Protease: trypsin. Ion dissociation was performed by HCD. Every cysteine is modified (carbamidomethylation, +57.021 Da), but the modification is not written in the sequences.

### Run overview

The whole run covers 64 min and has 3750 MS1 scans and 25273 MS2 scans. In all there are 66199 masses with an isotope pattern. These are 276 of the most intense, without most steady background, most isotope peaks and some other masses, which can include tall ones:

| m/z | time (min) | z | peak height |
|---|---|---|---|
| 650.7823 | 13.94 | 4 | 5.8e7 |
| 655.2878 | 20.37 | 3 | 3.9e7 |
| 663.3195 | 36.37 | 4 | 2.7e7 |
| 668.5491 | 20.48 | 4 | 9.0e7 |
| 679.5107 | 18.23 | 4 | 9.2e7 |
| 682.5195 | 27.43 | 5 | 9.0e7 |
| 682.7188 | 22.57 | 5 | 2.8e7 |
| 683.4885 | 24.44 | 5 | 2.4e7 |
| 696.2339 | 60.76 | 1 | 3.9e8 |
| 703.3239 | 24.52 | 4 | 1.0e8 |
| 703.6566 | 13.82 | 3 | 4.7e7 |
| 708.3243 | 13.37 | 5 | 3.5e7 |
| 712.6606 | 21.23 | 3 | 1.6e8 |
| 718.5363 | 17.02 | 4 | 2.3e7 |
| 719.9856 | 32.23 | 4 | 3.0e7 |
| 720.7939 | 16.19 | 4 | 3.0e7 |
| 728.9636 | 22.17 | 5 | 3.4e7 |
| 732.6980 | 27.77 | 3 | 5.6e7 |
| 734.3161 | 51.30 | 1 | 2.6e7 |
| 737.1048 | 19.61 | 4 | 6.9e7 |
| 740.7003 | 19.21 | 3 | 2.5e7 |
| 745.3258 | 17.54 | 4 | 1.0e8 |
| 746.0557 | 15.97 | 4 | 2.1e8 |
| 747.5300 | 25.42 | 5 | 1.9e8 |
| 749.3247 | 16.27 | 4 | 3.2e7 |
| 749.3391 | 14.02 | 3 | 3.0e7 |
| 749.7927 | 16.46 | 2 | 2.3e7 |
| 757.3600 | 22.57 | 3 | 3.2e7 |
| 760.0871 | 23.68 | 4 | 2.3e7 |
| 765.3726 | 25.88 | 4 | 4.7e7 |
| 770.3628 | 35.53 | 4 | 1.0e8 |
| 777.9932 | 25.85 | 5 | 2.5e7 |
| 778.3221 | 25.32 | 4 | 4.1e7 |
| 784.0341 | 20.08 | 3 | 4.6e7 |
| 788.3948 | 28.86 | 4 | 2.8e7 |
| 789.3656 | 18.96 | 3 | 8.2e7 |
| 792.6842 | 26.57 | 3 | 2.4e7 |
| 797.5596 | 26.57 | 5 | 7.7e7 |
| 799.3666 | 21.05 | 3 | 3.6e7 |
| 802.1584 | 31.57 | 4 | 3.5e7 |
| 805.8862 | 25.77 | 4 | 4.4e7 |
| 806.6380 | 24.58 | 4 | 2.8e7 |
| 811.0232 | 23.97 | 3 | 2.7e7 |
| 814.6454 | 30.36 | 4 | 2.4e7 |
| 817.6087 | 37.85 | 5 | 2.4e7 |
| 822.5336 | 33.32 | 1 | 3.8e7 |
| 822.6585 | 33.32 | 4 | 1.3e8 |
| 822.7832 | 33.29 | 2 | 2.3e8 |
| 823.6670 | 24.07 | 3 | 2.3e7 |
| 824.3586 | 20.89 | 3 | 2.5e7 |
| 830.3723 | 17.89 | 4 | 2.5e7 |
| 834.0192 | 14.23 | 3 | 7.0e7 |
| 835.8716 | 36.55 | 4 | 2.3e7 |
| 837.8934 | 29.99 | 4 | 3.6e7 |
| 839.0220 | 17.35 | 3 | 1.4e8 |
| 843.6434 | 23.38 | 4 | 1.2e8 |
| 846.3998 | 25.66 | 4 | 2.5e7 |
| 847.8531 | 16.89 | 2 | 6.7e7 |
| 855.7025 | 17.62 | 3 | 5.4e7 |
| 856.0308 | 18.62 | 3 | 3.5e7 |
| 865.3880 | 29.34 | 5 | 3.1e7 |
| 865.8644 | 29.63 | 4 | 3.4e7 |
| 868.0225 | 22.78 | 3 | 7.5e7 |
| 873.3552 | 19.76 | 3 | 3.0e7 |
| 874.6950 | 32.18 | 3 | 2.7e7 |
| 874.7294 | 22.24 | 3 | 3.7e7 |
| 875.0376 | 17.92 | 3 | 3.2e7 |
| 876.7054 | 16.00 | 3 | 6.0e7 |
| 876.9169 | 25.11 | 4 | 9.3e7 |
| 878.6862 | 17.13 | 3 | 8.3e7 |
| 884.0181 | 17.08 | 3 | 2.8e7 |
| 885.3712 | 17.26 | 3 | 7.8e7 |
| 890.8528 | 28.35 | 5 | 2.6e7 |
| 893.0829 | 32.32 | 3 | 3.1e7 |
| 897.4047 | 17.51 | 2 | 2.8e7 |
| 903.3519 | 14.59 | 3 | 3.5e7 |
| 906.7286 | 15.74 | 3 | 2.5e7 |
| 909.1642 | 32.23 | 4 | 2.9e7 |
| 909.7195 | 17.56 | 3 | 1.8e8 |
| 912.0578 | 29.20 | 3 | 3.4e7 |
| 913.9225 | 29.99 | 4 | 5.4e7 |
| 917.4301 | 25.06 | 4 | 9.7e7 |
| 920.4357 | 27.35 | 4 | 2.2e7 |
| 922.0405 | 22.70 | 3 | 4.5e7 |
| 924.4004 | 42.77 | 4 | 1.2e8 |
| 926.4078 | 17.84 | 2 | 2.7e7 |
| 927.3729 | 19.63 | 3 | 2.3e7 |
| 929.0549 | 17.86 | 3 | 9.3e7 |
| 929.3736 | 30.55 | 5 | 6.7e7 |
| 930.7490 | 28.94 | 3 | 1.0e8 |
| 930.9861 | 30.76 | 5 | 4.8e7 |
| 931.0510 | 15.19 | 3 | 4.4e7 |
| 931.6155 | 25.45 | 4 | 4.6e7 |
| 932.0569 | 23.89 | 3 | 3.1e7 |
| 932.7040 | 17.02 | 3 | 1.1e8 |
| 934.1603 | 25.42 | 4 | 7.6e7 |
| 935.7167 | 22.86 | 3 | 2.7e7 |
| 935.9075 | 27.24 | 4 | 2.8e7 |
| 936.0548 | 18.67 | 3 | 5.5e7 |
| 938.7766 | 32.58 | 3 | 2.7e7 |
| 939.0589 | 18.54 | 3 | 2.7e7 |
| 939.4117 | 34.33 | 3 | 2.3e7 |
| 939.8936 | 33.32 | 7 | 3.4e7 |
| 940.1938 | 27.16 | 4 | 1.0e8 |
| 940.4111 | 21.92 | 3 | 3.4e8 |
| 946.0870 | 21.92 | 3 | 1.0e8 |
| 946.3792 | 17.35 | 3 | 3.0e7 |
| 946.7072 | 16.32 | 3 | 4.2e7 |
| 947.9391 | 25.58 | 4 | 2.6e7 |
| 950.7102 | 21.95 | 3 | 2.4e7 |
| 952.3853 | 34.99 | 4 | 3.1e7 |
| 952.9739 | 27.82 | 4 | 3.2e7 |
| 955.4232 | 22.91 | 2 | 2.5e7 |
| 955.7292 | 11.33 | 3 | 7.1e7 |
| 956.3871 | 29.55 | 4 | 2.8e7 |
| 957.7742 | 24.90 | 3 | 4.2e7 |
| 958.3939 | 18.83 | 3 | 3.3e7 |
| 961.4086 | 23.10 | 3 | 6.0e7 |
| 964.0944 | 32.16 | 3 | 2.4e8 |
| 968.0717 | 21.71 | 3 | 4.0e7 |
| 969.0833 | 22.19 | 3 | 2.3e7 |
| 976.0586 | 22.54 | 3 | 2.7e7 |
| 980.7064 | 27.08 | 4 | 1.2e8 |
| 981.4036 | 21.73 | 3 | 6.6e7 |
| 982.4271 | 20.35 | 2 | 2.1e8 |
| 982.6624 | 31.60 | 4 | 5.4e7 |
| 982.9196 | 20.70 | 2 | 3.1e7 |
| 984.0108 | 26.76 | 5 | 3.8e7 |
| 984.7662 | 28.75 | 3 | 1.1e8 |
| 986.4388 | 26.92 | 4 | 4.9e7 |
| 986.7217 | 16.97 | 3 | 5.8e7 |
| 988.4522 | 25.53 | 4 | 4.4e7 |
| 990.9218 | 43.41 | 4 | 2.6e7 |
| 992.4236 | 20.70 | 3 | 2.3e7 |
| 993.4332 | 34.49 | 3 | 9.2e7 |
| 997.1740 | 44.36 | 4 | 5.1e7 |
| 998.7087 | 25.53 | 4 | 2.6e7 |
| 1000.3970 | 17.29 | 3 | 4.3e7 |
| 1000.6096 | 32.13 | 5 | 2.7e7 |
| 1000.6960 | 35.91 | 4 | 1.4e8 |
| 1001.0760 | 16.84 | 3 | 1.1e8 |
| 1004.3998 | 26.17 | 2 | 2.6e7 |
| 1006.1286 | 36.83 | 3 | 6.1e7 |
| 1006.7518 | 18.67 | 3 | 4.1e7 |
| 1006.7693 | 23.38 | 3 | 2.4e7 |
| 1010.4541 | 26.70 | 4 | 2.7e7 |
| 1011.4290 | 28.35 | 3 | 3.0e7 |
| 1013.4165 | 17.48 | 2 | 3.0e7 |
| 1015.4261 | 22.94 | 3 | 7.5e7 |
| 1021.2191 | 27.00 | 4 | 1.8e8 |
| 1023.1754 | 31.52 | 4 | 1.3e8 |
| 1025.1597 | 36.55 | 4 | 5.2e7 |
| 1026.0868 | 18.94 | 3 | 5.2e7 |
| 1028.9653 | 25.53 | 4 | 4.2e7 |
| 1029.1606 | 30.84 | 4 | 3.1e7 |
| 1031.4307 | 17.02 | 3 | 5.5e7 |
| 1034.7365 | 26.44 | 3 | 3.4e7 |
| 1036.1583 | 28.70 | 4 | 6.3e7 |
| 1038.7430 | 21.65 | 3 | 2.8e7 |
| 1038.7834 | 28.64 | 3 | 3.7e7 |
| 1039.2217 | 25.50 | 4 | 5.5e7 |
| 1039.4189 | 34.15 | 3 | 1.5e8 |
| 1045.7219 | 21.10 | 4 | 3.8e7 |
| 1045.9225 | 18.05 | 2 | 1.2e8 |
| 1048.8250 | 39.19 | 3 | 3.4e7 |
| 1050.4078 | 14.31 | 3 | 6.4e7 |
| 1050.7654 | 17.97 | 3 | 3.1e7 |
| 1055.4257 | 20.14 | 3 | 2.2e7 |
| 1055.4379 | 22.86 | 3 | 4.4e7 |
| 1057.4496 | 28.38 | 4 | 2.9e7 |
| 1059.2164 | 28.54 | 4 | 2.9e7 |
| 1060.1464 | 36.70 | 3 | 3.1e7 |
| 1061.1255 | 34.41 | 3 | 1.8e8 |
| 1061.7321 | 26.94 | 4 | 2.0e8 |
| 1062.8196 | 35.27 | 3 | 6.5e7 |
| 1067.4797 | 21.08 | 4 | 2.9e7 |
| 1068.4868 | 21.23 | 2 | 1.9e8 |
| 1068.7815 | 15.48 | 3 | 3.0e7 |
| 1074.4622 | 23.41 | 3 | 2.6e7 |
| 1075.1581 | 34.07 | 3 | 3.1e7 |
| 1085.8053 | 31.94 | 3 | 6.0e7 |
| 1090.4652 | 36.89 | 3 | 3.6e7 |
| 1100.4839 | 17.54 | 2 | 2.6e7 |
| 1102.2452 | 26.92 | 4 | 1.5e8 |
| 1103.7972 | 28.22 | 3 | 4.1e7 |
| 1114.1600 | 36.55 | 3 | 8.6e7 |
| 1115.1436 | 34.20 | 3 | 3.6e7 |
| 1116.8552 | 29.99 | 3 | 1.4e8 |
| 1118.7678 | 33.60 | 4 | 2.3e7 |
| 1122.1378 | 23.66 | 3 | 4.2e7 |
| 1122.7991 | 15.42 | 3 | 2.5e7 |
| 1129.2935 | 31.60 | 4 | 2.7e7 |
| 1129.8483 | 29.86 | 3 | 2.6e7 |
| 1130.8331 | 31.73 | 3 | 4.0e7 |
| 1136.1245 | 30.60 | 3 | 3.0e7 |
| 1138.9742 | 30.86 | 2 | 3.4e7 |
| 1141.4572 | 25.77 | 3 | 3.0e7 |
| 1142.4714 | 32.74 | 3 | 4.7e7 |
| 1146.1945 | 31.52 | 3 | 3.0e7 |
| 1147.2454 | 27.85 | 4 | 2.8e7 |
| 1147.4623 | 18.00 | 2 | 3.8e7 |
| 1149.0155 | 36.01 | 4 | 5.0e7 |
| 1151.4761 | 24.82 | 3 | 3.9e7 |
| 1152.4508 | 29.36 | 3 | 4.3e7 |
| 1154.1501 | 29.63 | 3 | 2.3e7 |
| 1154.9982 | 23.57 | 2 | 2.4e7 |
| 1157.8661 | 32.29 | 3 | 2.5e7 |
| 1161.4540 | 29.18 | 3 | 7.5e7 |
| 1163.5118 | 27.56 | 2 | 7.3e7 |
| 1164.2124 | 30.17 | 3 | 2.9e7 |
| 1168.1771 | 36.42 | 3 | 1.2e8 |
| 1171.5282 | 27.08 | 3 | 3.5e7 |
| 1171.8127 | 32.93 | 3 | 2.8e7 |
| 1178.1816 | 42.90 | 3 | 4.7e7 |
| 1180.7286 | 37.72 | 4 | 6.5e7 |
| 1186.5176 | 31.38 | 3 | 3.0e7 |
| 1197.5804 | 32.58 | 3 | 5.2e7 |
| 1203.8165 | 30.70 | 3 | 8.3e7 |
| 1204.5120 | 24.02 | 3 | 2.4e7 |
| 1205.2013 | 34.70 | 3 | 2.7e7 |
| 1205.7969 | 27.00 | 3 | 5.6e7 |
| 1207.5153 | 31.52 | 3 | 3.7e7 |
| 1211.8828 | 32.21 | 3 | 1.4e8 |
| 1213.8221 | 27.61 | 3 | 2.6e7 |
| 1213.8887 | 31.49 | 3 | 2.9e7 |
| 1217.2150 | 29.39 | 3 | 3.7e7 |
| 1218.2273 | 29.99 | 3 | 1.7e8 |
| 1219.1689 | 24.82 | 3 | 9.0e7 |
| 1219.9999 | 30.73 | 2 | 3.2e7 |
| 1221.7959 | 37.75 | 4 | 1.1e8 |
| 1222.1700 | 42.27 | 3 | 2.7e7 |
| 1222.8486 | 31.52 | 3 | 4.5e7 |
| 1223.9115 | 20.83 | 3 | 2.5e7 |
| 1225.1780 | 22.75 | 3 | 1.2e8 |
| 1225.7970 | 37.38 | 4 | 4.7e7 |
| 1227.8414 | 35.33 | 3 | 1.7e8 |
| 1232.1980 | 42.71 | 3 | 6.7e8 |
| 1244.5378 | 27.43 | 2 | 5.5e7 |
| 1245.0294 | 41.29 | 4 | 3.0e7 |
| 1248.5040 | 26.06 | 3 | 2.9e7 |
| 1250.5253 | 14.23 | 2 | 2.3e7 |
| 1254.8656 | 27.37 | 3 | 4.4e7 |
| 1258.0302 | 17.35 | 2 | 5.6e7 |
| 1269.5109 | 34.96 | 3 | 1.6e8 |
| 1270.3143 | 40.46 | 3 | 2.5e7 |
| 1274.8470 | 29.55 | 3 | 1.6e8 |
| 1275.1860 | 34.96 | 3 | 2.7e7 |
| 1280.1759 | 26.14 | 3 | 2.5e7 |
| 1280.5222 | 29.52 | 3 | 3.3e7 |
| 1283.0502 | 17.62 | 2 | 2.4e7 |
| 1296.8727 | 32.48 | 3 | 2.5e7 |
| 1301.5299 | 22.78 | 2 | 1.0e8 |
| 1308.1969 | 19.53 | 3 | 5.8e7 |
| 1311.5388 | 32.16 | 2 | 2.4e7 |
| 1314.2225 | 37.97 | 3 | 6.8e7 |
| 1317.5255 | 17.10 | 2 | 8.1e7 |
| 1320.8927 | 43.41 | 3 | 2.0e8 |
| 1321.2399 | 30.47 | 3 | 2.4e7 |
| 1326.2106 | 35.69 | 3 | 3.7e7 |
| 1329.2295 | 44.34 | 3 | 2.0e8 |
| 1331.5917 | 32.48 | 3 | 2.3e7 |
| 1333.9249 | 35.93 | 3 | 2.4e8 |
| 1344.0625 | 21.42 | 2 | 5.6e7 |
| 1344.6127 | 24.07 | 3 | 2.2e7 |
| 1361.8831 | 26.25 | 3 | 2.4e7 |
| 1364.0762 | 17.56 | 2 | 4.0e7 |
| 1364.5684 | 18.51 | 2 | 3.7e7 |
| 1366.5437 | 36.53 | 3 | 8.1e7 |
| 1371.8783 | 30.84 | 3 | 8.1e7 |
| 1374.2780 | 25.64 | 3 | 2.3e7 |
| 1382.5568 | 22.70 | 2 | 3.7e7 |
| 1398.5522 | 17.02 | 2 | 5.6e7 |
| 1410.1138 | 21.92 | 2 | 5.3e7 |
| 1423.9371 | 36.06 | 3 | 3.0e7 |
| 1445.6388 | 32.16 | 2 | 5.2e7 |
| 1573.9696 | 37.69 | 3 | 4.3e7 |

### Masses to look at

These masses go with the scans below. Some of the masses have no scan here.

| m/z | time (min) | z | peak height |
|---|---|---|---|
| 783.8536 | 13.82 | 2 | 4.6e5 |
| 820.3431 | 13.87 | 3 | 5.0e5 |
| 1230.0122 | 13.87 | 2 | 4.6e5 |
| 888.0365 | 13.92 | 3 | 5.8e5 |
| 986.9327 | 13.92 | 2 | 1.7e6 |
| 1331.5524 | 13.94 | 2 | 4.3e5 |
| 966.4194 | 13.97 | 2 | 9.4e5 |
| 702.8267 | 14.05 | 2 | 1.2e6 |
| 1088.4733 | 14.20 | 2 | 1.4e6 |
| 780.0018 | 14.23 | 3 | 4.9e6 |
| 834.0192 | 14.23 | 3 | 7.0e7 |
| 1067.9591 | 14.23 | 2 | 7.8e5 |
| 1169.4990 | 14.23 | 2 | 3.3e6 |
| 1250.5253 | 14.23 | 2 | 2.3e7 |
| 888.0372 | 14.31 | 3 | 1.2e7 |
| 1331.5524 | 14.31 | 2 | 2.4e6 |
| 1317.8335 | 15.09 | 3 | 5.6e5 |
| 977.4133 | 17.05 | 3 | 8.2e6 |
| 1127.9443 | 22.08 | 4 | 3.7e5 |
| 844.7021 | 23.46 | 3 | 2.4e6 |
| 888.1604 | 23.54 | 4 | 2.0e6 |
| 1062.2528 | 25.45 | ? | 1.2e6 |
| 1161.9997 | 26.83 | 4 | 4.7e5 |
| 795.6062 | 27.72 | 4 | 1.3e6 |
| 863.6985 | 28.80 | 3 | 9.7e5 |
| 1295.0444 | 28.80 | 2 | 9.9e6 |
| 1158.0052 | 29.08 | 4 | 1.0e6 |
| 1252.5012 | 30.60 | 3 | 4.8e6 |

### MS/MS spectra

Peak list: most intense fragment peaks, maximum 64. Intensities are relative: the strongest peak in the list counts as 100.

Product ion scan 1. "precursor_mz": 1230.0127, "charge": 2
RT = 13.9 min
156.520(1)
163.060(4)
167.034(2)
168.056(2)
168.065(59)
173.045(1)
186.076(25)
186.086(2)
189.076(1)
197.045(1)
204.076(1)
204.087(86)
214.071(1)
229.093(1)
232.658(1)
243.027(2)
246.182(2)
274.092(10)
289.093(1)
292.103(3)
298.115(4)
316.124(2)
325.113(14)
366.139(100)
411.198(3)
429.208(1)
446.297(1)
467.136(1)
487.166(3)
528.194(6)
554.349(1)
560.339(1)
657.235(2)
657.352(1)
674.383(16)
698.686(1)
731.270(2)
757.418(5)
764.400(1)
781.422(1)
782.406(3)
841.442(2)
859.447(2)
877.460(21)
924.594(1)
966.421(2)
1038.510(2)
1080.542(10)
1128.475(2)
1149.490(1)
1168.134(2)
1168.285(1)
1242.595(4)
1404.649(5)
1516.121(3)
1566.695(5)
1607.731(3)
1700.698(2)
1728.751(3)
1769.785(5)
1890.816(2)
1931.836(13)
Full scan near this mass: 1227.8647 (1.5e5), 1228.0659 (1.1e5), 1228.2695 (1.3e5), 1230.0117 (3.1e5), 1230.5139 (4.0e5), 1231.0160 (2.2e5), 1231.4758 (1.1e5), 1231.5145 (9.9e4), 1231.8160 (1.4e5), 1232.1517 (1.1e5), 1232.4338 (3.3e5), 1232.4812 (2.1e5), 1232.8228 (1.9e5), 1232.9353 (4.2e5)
Peptide call: GGNLSVK carrying about 1785 Da of N-glycan of unsettled composition
Posterior probability: 0.90
Could also be: none
Assignments: {"HexNAc-2H2O": 168.065, "HexNAc-H2O": 186.076, "HexNAc": 204.087, "b3": 229.093, "y2": 246.182, "HexHexNAc": 366.139, "b5-18": 411.198, "b5": 429.208, "y4": 446.297, "Hex2HexNAc": 528.194, "y5": 560.339, "Y0": 674.383, "Y1": 877.460, "Y2": 1080.542, "Y3": 1242.595, "Y4": 1404.649, "Y5": 1566.695}

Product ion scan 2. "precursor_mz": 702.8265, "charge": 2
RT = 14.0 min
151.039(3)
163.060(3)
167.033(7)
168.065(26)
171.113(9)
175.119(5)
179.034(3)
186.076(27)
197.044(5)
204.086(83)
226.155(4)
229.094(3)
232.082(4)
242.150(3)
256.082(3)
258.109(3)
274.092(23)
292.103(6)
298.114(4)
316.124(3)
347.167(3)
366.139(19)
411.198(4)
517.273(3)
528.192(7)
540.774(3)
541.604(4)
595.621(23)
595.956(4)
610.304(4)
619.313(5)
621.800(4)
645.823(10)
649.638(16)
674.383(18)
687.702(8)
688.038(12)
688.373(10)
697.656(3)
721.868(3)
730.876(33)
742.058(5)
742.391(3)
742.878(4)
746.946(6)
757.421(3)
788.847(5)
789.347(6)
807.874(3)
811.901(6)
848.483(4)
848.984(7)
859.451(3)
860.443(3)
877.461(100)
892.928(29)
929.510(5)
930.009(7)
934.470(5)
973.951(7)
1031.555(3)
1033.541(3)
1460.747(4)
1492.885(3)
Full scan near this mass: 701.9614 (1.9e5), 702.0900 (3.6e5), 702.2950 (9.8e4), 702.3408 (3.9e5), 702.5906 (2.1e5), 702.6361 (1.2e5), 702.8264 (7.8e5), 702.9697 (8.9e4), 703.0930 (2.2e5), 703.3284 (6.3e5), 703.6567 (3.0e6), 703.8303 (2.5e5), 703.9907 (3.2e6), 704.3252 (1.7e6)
Peptide call: unassigned

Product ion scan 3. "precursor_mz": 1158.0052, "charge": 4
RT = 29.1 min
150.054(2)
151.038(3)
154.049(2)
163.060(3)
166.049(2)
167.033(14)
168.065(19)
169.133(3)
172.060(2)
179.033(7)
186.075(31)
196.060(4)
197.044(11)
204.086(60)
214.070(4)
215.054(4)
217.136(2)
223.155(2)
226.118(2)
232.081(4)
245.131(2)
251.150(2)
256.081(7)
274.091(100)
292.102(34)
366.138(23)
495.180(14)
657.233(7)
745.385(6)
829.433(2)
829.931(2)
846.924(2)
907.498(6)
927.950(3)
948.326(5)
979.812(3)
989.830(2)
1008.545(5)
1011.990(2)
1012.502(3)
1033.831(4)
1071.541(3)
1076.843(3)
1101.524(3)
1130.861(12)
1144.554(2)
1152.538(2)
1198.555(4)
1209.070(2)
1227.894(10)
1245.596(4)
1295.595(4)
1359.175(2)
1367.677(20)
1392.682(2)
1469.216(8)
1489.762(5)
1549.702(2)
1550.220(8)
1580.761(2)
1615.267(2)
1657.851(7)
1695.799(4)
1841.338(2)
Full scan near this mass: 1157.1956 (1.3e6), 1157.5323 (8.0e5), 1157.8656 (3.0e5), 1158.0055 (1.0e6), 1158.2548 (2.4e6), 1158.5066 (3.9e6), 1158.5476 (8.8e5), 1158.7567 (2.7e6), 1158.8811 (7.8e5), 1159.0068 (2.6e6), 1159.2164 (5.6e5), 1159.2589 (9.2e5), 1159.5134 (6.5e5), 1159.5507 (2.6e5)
Peptide call: no peptide assigned

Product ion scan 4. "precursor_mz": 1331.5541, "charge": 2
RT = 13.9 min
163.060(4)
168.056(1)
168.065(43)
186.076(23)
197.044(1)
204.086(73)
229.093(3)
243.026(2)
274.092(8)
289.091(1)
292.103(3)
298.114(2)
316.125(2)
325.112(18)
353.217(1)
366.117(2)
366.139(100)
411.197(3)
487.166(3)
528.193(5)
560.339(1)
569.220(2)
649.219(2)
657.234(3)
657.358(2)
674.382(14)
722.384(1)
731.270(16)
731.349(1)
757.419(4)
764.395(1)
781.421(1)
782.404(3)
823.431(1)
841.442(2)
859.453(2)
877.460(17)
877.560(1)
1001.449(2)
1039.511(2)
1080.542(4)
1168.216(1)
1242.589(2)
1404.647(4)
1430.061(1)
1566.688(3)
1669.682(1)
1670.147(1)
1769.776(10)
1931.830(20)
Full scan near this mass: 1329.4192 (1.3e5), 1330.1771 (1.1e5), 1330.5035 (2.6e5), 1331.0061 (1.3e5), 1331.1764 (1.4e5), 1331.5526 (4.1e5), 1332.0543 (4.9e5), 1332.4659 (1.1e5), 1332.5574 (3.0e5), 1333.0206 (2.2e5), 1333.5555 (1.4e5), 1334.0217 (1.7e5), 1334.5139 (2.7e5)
Peptide call: GGNLSVK plus an N-glycan near 1988 Da; its composition is open
Posterior probability: 0.90
Could also be: none
Assignments: {"HexNAc-2H2O": 168.065, "HexNAc-H2O": 186.076, "HexNAc": 204.086, "b3": 229.093, "HexHexNAc": 366.139, "b5-18": 411.197, "Hex2HexNAc": 528.193, "y5": 560.339, "Y0": 674.382, "Y1": 877.460, "Y2": 1080.542, "Y3": 1242.589, "Y4": 1404.647, "Y5": 1566.688}

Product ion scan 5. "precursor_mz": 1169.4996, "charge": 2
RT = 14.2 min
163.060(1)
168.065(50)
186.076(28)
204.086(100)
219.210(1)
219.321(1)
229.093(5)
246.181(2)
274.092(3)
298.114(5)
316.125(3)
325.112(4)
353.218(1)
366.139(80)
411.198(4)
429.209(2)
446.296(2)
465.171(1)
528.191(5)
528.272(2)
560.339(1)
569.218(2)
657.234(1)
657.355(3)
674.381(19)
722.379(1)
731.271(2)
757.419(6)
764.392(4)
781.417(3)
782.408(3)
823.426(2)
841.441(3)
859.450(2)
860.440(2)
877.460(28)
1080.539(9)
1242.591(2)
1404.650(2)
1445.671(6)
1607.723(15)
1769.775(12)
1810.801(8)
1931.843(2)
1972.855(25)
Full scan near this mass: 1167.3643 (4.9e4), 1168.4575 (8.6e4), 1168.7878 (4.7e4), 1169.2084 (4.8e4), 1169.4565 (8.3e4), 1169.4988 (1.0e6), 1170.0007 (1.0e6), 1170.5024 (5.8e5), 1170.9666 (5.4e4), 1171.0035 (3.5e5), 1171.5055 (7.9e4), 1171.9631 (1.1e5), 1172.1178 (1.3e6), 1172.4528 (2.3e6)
Peptide call: GGN(+1663.61)LSVK
Posterior probability: 0.90
Could also be: none
Assignments: {"HexNAc-2H2O": 168.065, "HexNAc-H2O": 186.076, "HexNAc": 204.086, "b3": 229.093, "y2": 246.181, "HexHexNAc": 366.139, "b5-18": 411.198, "b5": 429.209, "y4": 446.296, "Hex2HexNAc": 528.191, "b6": 528.272, "y5": 560.339, "Y0": 674.381, "Y1": 877.460, "Y2": 1080.539, "Y3": 1242.591, "Y4": 1404.650}

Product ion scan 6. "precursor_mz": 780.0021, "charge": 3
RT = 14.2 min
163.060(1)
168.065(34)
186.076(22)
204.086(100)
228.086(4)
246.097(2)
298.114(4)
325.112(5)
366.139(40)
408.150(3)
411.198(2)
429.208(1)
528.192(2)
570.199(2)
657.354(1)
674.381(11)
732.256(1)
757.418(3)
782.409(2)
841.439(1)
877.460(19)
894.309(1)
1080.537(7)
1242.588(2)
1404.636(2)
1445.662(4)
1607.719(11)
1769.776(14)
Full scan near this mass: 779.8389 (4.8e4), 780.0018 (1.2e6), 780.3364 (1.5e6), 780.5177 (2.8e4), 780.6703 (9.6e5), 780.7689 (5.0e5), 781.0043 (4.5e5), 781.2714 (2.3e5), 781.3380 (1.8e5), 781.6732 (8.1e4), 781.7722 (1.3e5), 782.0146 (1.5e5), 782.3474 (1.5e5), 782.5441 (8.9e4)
Peptide call: no reliable match

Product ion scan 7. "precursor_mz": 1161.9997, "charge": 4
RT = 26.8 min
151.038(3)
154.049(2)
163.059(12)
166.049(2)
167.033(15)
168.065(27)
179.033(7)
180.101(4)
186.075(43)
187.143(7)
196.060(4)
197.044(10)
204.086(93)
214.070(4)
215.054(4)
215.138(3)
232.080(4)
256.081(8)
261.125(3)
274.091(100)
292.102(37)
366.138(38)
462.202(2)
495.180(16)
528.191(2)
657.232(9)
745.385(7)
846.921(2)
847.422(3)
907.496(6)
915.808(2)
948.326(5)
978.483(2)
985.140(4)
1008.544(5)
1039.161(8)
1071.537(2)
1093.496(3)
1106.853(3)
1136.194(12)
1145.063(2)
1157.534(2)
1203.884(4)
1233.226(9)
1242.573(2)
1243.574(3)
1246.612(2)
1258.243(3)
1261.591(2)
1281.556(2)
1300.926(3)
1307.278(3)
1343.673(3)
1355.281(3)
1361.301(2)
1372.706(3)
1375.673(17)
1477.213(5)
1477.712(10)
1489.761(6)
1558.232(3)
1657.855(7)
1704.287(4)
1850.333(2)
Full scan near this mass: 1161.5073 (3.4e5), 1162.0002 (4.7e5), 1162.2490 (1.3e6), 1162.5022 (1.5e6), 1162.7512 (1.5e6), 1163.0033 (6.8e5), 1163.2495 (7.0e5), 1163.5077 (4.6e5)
Peptide call: no peptide assigned

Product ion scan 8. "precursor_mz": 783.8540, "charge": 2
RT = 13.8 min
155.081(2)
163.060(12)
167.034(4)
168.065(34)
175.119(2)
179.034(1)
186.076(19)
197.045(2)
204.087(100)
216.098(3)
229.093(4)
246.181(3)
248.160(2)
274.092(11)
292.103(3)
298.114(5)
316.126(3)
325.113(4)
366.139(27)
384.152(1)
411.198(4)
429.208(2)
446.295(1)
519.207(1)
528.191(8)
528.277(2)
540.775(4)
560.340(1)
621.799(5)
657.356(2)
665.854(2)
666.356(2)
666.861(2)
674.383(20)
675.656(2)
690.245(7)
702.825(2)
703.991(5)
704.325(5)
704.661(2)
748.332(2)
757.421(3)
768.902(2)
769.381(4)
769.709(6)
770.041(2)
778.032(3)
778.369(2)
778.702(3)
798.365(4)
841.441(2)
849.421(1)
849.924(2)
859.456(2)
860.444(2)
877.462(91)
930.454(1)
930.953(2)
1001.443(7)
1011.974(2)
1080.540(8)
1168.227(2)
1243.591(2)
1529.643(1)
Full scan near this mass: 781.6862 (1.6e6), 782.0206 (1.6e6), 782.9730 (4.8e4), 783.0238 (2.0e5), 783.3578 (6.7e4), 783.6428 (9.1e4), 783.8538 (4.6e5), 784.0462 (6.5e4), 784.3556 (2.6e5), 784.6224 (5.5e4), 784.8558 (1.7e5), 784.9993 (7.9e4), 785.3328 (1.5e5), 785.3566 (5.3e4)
Peptide call: GGNLSVK carrying about 892 Da of N-glycan of unsettled composition
Posterior probability: 0.90
Could also be: none
Assignments: {"HexNAc-2H2O": 168.065, "HexNAc-H2O": 186.076, "HexNAc": 204.087, "b3": 229.093, "y2": 246.181, "HexHexNAc": 366.139, "b5-18": 411.198, "b5": 429.208, "y4": 446.295, "Hex2HexNAc": 528.191, "b6": 528.277, "Y2^2+": 540.775, "y5": 560.340, "Y3^2+": 621.799, "Y0": 674.383, "Y4^2+": 702.825, "Y1": 877.462, "Y2": 1080.540}

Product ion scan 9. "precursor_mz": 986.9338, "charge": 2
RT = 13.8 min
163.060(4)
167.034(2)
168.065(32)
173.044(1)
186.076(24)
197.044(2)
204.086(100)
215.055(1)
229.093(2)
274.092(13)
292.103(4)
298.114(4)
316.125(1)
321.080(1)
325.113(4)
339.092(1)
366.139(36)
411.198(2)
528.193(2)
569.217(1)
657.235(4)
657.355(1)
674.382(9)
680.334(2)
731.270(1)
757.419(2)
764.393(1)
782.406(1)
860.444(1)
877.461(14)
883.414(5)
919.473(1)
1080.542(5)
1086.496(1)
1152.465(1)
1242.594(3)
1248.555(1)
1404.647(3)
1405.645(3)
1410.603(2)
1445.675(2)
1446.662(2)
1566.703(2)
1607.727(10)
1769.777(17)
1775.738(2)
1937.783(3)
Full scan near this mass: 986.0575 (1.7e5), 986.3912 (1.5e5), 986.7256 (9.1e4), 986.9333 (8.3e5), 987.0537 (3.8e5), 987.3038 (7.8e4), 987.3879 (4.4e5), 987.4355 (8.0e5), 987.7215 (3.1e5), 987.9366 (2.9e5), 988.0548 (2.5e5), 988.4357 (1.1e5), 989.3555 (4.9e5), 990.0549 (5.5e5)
Peptide call: unidentified

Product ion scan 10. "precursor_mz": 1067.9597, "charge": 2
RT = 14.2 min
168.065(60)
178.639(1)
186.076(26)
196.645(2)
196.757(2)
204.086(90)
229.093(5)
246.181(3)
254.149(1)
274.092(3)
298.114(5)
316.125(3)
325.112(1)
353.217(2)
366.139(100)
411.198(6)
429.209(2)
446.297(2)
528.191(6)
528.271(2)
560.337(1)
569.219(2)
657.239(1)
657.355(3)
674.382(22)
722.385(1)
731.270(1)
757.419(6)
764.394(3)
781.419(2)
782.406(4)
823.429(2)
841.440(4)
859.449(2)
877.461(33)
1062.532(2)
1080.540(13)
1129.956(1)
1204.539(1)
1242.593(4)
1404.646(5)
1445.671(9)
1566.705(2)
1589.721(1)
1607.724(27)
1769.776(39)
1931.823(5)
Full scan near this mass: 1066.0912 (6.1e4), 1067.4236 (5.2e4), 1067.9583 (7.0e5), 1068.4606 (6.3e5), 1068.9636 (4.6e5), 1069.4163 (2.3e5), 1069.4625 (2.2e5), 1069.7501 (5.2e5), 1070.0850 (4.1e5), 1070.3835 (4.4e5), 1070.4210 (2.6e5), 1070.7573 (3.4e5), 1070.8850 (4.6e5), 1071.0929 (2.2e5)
Peptide call: GGN(+1460.53)LSVK
Posterior probability: 0.90
Could also be: none
Assignments: {"HexNAc-2H2O": 168.065, "HexNAc-H2O": 186.076, "HexNAc": 204.086, "b3": 229.093, "y2": 246.181, "HexHexNAc": 366.139, "b5-18": 411.198, "b5": 429.209, "y4": 446.297, "Hex2HexNAc": 528.191, "b6": 528.271, "y5": 560.337, "Y0": 674.382, "Y1": 877.461, "Y2": 1080.540, "Y3": 1242.593, "Y4": 1404.646, "Y5": 1566.705}

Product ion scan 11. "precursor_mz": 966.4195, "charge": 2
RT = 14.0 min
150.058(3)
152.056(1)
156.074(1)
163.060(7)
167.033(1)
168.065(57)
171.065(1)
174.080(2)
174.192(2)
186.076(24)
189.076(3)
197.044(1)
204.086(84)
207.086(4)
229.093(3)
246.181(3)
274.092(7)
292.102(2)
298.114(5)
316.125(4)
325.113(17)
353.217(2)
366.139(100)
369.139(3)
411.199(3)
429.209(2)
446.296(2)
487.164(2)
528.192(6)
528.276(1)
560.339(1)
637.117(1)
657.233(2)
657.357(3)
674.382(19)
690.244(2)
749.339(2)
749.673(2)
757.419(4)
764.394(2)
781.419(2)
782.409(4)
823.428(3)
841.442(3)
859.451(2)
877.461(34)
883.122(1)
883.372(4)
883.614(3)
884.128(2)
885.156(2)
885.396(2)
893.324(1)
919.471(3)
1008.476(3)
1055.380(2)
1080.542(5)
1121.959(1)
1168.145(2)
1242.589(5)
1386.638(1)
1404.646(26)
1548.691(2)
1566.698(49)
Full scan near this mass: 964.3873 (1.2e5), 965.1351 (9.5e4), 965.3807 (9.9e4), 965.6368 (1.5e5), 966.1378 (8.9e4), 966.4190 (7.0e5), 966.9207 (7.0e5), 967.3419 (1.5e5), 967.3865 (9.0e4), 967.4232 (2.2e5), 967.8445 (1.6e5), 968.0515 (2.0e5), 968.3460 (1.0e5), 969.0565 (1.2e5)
Peptide call: GGNLSVK with an N-glycan of about 1257 Da, composition not settled
Posterior probability: 0.90
Could also be: none
Assignments: {"HexNAc-2H2O": 168.065, "HexNAc-H2O": 186.076, "HexNAc": 204.086, "b3": 229.093, "y2": 246.181, "HexHexNAc": 366.139, "b5-18": 411.199, "b5": 429.209, "y4": 446.296, "Hex2HexNAc": 528.192, "b6": 528.276, "y5": 560.339, "Y0": 674.382, "Y1": 877.461, "Y2": 1080.542, "Y3": 1242.589, "Y4": 1404.646, "Y5": 1566.698}

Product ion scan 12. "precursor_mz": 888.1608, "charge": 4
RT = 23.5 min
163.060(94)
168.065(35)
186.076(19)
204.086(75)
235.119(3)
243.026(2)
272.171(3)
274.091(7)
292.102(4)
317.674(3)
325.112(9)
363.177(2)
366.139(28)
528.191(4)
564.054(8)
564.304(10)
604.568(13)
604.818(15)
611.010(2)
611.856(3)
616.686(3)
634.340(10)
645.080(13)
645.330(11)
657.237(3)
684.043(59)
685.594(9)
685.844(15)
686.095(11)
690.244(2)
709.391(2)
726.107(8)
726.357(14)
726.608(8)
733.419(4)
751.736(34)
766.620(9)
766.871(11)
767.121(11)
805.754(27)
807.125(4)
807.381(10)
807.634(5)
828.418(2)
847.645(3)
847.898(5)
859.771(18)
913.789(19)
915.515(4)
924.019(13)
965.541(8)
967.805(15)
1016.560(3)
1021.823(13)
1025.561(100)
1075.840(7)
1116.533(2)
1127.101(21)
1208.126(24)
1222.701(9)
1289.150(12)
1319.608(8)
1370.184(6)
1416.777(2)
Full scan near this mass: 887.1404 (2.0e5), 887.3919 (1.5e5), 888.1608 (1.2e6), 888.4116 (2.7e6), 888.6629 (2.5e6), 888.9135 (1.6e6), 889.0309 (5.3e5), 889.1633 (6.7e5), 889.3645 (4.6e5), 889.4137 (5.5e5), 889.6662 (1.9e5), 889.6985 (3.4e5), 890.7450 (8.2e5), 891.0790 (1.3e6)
Peptide call: unknown

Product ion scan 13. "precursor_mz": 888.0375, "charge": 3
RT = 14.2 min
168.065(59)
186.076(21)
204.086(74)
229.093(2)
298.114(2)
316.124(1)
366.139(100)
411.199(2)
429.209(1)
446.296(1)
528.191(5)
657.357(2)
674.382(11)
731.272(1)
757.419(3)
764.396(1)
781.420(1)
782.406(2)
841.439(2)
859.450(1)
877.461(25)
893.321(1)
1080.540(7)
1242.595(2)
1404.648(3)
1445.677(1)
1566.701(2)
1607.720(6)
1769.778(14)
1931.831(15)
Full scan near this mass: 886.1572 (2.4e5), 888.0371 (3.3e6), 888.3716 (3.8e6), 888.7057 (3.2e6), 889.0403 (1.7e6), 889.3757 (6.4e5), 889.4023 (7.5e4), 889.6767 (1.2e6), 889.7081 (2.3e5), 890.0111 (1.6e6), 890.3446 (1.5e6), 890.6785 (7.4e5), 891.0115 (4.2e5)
Peptide call: GGN(+1987.71)LSVK
Posterior probability: 0.90
Could also be: none
Assignments: {"HexNAc-2H2O": 168.065, "HexNAc-H2O": 186.076, "HexNAc": 204.086, "b3": 229.093, "HexHexNAc": 366.139, "b5-18": 411.199, "b5": 429.209, "y4": 446.296, "Hex2HexNAc": 528.191, "Y0": 674.382, "Y1": 877.461, "Y2": 1080.540, "Y3": 1242.595, "Y4": 1404.648, "Y5": 1566.701}

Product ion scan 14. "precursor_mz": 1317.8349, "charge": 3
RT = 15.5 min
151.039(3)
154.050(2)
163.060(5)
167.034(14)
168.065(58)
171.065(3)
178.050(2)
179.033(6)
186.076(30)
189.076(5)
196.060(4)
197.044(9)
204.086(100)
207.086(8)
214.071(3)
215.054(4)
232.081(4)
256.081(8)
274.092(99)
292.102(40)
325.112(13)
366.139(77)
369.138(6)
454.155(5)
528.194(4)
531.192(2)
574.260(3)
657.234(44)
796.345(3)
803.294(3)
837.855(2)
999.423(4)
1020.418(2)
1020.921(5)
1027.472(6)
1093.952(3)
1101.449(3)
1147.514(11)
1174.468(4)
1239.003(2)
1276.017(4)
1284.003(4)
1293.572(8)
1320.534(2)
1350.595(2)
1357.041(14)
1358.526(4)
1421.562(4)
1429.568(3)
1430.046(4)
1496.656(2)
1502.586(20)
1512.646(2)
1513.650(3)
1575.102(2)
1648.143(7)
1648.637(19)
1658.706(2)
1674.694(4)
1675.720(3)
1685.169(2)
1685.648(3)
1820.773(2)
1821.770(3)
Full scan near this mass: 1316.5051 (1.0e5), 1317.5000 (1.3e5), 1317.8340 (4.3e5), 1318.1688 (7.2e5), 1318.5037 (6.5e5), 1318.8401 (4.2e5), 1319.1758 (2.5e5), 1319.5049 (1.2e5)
Peptide call: none found

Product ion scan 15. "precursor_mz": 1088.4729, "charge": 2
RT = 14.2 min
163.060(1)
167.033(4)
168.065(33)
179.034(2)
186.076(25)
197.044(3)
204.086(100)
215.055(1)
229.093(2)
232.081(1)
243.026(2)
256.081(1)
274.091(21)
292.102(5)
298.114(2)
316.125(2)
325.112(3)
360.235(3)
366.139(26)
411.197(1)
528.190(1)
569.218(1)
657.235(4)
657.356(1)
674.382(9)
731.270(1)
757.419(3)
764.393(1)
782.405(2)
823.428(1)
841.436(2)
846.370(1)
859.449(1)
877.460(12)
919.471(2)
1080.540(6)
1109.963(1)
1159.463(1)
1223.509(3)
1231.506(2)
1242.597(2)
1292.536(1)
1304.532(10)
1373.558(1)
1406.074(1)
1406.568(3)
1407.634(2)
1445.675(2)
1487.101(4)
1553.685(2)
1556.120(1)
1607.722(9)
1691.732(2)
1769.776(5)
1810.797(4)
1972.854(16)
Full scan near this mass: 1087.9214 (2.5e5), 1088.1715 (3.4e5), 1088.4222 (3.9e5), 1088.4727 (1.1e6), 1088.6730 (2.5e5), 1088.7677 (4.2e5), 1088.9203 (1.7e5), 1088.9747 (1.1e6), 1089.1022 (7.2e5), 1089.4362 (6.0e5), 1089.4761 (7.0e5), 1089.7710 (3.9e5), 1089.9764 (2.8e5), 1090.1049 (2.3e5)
Peptide call: no confident match

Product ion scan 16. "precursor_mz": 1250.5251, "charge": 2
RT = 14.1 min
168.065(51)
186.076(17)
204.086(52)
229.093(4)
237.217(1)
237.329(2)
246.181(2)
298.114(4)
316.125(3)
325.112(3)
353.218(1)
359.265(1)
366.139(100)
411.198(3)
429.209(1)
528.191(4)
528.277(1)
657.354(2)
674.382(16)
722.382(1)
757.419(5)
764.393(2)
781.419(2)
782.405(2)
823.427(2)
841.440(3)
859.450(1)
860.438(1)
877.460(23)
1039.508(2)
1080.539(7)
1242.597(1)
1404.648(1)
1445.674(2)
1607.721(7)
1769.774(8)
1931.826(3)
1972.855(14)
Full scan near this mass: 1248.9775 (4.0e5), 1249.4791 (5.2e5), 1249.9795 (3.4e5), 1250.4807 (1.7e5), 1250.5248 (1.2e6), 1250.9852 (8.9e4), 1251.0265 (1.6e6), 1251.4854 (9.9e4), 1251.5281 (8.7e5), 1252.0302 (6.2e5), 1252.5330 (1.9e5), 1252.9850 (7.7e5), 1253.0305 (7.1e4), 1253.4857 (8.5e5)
Peptide call: GGN(+1825.66)LSVK
Posterior probability: 0.90
Could also be: none
Assignments: {"HexNAc-2H2O": 168.065, "HexNAc-H2O": 186.076, "HexNAc": 204.086, "b3": 229.093, "y2": 246.181, "HexHexNAc": 366.139, "b5-18": 411.198, "b5": 429.209, "Hex2HexNAc": 528.191, "b6": 528.277, "Y0": 674.382, "Y1": 877.460, "Y2": 1080.539, "Y3": 1242.597, "Y4": 1404.648}

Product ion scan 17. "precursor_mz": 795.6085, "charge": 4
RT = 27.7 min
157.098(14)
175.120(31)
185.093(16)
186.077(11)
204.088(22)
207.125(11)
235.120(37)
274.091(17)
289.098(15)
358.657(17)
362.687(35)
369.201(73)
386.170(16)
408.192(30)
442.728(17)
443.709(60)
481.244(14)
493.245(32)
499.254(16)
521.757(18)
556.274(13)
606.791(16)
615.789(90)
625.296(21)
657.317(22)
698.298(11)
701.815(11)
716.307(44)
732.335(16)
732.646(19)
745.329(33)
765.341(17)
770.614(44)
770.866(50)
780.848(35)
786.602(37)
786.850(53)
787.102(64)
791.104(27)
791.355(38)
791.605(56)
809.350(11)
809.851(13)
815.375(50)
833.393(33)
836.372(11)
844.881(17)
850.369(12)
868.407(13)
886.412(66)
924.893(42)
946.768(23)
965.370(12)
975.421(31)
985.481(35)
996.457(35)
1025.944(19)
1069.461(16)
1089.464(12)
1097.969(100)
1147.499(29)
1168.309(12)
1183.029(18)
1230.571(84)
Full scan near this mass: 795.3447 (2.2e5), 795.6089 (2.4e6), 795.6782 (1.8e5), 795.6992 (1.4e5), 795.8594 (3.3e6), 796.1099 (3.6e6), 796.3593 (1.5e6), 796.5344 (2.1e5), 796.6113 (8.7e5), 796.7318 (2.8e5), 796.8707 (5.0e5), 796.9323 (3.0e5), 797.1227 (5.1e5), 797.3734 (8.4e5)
Peptide call: no confident match

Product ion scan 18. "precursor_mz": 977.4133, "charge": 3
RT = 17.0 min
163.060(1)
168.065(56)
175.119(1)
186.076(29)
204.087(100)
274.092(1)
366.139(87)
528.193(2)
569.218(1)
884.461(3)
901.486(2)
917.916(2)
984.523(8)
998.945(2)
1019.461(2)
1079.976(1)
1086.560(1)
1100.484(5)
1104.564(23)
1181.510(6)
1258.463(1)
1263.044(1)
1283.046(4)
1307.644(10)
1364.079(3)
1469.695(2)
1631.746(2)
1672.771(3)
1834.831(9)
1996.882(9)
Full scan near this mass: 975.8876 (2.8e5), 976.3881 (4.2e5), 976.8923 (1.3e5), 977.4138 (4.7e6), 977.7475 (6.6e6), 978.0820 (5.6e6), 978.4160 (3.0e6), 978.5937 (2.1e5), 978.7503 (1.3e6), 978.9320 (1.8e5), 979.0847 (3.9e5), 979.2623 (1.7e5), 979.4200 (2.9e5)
Peptide call: no reliable match

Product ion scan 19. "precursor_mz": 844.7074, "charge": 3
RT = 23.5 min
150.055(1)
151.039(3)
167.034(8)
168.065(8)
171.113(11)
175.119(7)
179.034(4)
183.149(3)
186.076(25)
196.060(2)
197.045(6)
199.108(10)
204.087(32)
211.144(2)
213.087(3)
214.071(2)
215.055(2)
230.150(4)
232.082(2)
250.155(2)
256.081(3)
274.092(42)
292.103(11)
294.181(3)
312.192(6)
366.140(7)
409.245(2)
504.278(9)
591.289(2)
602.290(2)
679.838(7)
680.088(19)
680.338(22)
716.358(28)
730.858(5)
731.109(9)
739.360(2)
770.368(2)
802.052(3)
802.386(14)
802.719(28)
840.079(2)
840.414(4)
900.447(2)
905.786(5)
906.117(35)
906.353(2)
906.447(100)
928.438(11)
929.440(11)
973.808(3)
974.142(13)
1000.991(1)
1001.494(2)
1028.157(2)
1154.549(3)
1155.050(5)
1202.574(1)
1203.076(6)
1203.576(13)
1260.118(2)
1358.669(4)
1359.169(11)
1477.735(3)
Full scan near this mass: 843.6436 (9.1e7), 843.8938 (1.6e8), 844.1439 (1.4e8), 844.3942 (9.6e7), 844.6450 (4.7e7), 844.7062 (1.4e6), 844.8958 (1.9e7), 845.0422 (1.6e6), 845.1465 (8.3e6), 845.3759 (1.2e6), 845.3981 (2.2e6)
Peptide call: unidentified

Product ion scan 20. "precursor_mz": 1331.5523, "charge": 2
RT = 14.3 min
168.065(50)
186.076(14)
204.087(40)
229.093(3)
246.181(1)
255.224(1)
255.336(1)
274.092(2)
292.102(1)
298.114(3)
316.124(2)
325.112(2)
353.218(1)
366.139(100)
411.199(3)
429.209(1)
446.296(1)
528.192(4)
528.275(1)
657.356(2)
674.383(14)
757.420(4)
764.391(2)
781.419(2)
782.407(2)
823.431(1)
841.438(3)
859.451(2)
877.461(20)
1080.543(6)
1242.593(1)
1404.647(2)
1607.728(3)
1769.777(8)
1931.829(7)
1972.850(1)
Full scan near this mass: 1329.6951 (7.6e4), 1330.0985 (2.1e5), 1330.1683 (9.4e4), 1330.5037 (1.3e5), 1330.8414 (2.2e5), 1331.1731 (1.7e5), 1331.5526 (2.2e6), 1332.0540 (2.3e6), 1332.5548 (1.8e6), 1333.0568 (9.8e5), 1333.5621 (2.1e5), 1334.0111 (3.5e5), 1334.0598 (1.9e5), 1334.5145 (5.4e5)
Peptide call: GGNLSVK with an N-glycan of about 1988 Da, composition not settled
Posterior probability: 0.90
Could also be: none
Assignments: {"HexNAc-2H2O": 168.065, "HexNAc-H2O": 186.076, "HexNAc": 204.087, "b3": 229.093, "y2": 246.181, "HexHexNAc": 366.139, "b5-18": 411.199, "b5": 429.209, "y4": 446.296, "Hex2HexNAc": 528.192, "b6": 528.275, "Y0": 674.383, "Y1": 877.461, "Y2": 1080.543, "Y3": 1242.593, "Y4": 1404.647}

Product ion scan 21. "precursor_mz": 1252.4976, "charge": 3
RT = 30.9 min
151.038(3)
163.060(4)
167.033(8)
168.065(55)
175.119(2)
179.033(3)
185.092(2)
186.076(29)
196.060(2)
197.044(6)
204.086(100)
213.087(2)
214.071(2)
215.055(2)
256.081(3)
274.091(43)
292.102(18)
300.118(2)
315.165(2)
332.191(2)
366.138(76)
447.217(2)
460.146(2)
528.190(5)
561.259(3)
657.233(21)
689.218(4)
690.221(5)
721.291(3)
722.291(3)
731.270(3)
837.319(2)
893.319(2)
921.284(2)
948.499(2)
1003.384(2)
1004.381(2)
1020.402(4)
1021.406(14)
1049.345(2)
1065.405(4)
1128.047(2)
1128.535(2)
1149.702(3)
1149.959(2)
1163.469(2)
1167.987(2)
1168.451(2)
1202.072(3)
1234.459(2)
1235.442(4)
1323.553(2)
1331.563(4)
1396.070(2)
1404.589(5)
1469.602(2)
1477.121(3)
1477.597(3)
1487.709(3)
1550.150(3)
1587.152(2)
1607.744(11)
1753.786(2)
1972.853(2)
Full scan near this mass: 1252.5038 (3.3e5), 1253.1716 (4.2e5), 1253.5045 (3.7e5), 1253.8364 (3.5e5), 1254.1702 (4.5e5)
Peptide call: none found

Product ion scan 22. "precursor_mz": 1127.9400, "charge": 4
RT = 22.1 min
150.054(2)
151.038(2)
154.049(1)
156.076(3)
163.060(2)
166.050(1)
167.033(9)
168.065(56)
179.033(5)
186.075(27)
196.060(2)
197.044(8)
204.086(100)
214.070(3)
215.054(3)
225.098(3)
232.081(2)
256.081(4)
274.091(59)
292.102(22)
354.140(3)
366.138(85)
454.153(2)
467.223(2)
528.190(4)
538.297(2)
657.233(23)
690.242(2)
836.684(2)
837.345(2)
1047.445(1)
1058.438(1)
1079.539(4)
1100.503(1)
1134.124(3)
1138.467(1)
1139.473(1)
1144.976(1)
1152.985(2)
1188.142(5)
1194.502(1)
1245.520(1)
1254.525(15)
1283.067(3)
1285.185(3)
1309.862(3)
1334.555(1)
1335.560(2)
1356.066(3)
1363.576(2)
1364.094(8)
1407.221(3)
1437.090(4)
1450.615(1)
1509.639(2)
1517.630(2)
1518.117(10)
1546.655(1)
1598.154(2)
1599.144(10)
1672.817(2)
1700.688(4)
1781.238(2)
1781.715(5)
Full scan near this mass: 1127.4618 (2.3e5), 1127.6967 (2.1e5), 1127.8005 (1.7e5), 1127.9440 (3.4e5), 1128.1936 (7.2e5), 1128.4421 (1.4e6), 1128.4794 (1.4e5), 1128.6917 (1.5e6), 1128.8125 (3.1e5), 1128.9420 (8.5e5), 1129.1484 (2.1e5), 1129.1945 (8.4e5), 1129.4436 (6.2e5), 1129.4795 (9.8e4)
Peptide call: no peptide assigned

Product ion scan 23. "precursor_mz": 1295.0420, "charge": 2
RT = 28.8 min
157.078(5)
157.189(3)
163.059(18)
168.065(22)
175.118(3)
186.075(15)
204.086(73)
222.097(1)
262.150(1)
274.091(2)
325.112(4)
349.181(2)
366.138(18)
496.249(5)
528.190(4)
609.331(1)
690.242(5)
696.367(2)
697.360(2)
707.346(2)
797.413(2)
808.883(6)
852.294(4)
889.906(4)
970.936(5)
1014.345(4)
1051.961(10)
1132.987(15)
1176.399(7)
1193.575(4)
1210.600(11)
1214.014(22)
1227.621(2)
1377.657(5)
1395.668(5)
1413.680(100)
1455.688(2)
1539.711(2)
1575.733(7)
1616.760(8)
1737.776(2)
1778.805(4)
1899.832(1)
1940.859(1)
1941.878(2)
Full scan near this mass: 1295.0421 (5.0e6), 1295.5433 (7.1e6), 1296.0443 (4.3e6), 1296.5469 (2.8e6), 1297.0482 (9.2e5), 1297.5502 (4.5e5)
Peptide call: GELN(+1378.48)STLFSSR
Posterior probability: 0.90
Could also be: none
Assignments: {"HexNAc-2H2O": 168.065, "y1": 175.118, "HexNAc-H2O": 186.075, "HexNAc": 204.086, "y2": 262.150, "y3": 349.181, "HexHexNAc": 366.138, "y4": 496.249, "Hex2HexNAc": 528.190, "y5": 609.331, "Y1^2+": 707.346, "y7": 797.413, "Y2^2+": 808.883, "Y3^2+": 889.906, "Y4^2+": 970.936, "Y5^2+": 1051.961, "Y0": 1210.600, "Y1": 1413.680, "Y2": 1616.760, "Y3": 1778.805, "Y4": 1940.859, "Y4 isotope": 1941.878}

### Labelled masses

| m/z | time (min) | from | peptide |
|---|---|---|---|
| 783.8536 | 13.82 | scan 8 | GGNLSVK plus an N-glycan near 892 Da; its composition is open |
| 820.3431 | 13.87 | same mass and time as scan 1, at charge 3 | GGNLSVK, glycosylated (about 1785 Da of glycan, composition uncertain) |
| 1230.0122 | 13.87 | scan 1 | GGNLSVK carrying about 1785 Da of N-glycan of unsettled composition |
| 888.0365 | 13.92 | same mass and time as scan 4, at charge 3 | GGNLSVK, glycosylated (about 1988 Da of glycan, composition uncertain) |
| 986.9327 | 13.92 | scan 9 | unassigned |
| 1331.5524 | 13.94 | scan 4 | GGNLSVK plus an N-glycan near 1988 Da; its composition is open |
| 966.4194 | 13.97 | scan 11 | GGNLSVK with an N-glycan of about 1257 Da, composition not settled |
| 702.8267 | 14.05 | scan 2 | unassigned |
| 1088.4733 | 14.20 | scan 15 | unassigned |
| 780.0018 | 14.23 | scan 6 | unassigned |
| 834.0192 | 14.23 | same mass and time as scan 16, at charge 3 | GGN(+1825.66)LSVK |
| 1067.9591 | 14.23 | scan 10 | GGN(+1460.53)LSVK |
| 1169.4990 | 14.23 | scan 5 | GGN(+1663.61)LSVK |
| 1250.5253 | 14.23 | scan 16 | GGN(+1825.66)LSVK |
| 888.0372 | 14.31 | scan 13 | GGN(+1987.71)LSVK |
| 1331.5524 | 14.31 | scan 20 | GGNLSVK with an N-glycan of about 1988 Da, composition not settled |
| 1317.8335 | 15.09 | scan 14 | unassigned |
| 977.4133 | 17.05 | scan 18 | unassigned |
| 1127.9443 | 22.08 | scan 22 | unassigned |
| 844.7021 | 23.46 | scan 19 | unassigned |
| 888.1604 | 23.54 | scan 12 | unassigned |
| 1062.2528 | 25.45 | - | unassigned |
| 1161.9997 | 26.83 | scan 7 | unassigned |
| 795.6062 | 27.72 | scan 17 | unassigned |
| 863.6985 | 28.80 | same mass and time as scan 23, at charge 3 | GELN(+1378.48)STLFSSR |
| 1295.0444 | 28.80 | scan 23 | GELN(+1378.48)STLFSSR |
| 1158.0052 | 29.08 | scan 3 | unassigned |
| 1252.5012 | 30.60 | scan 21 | unassigned |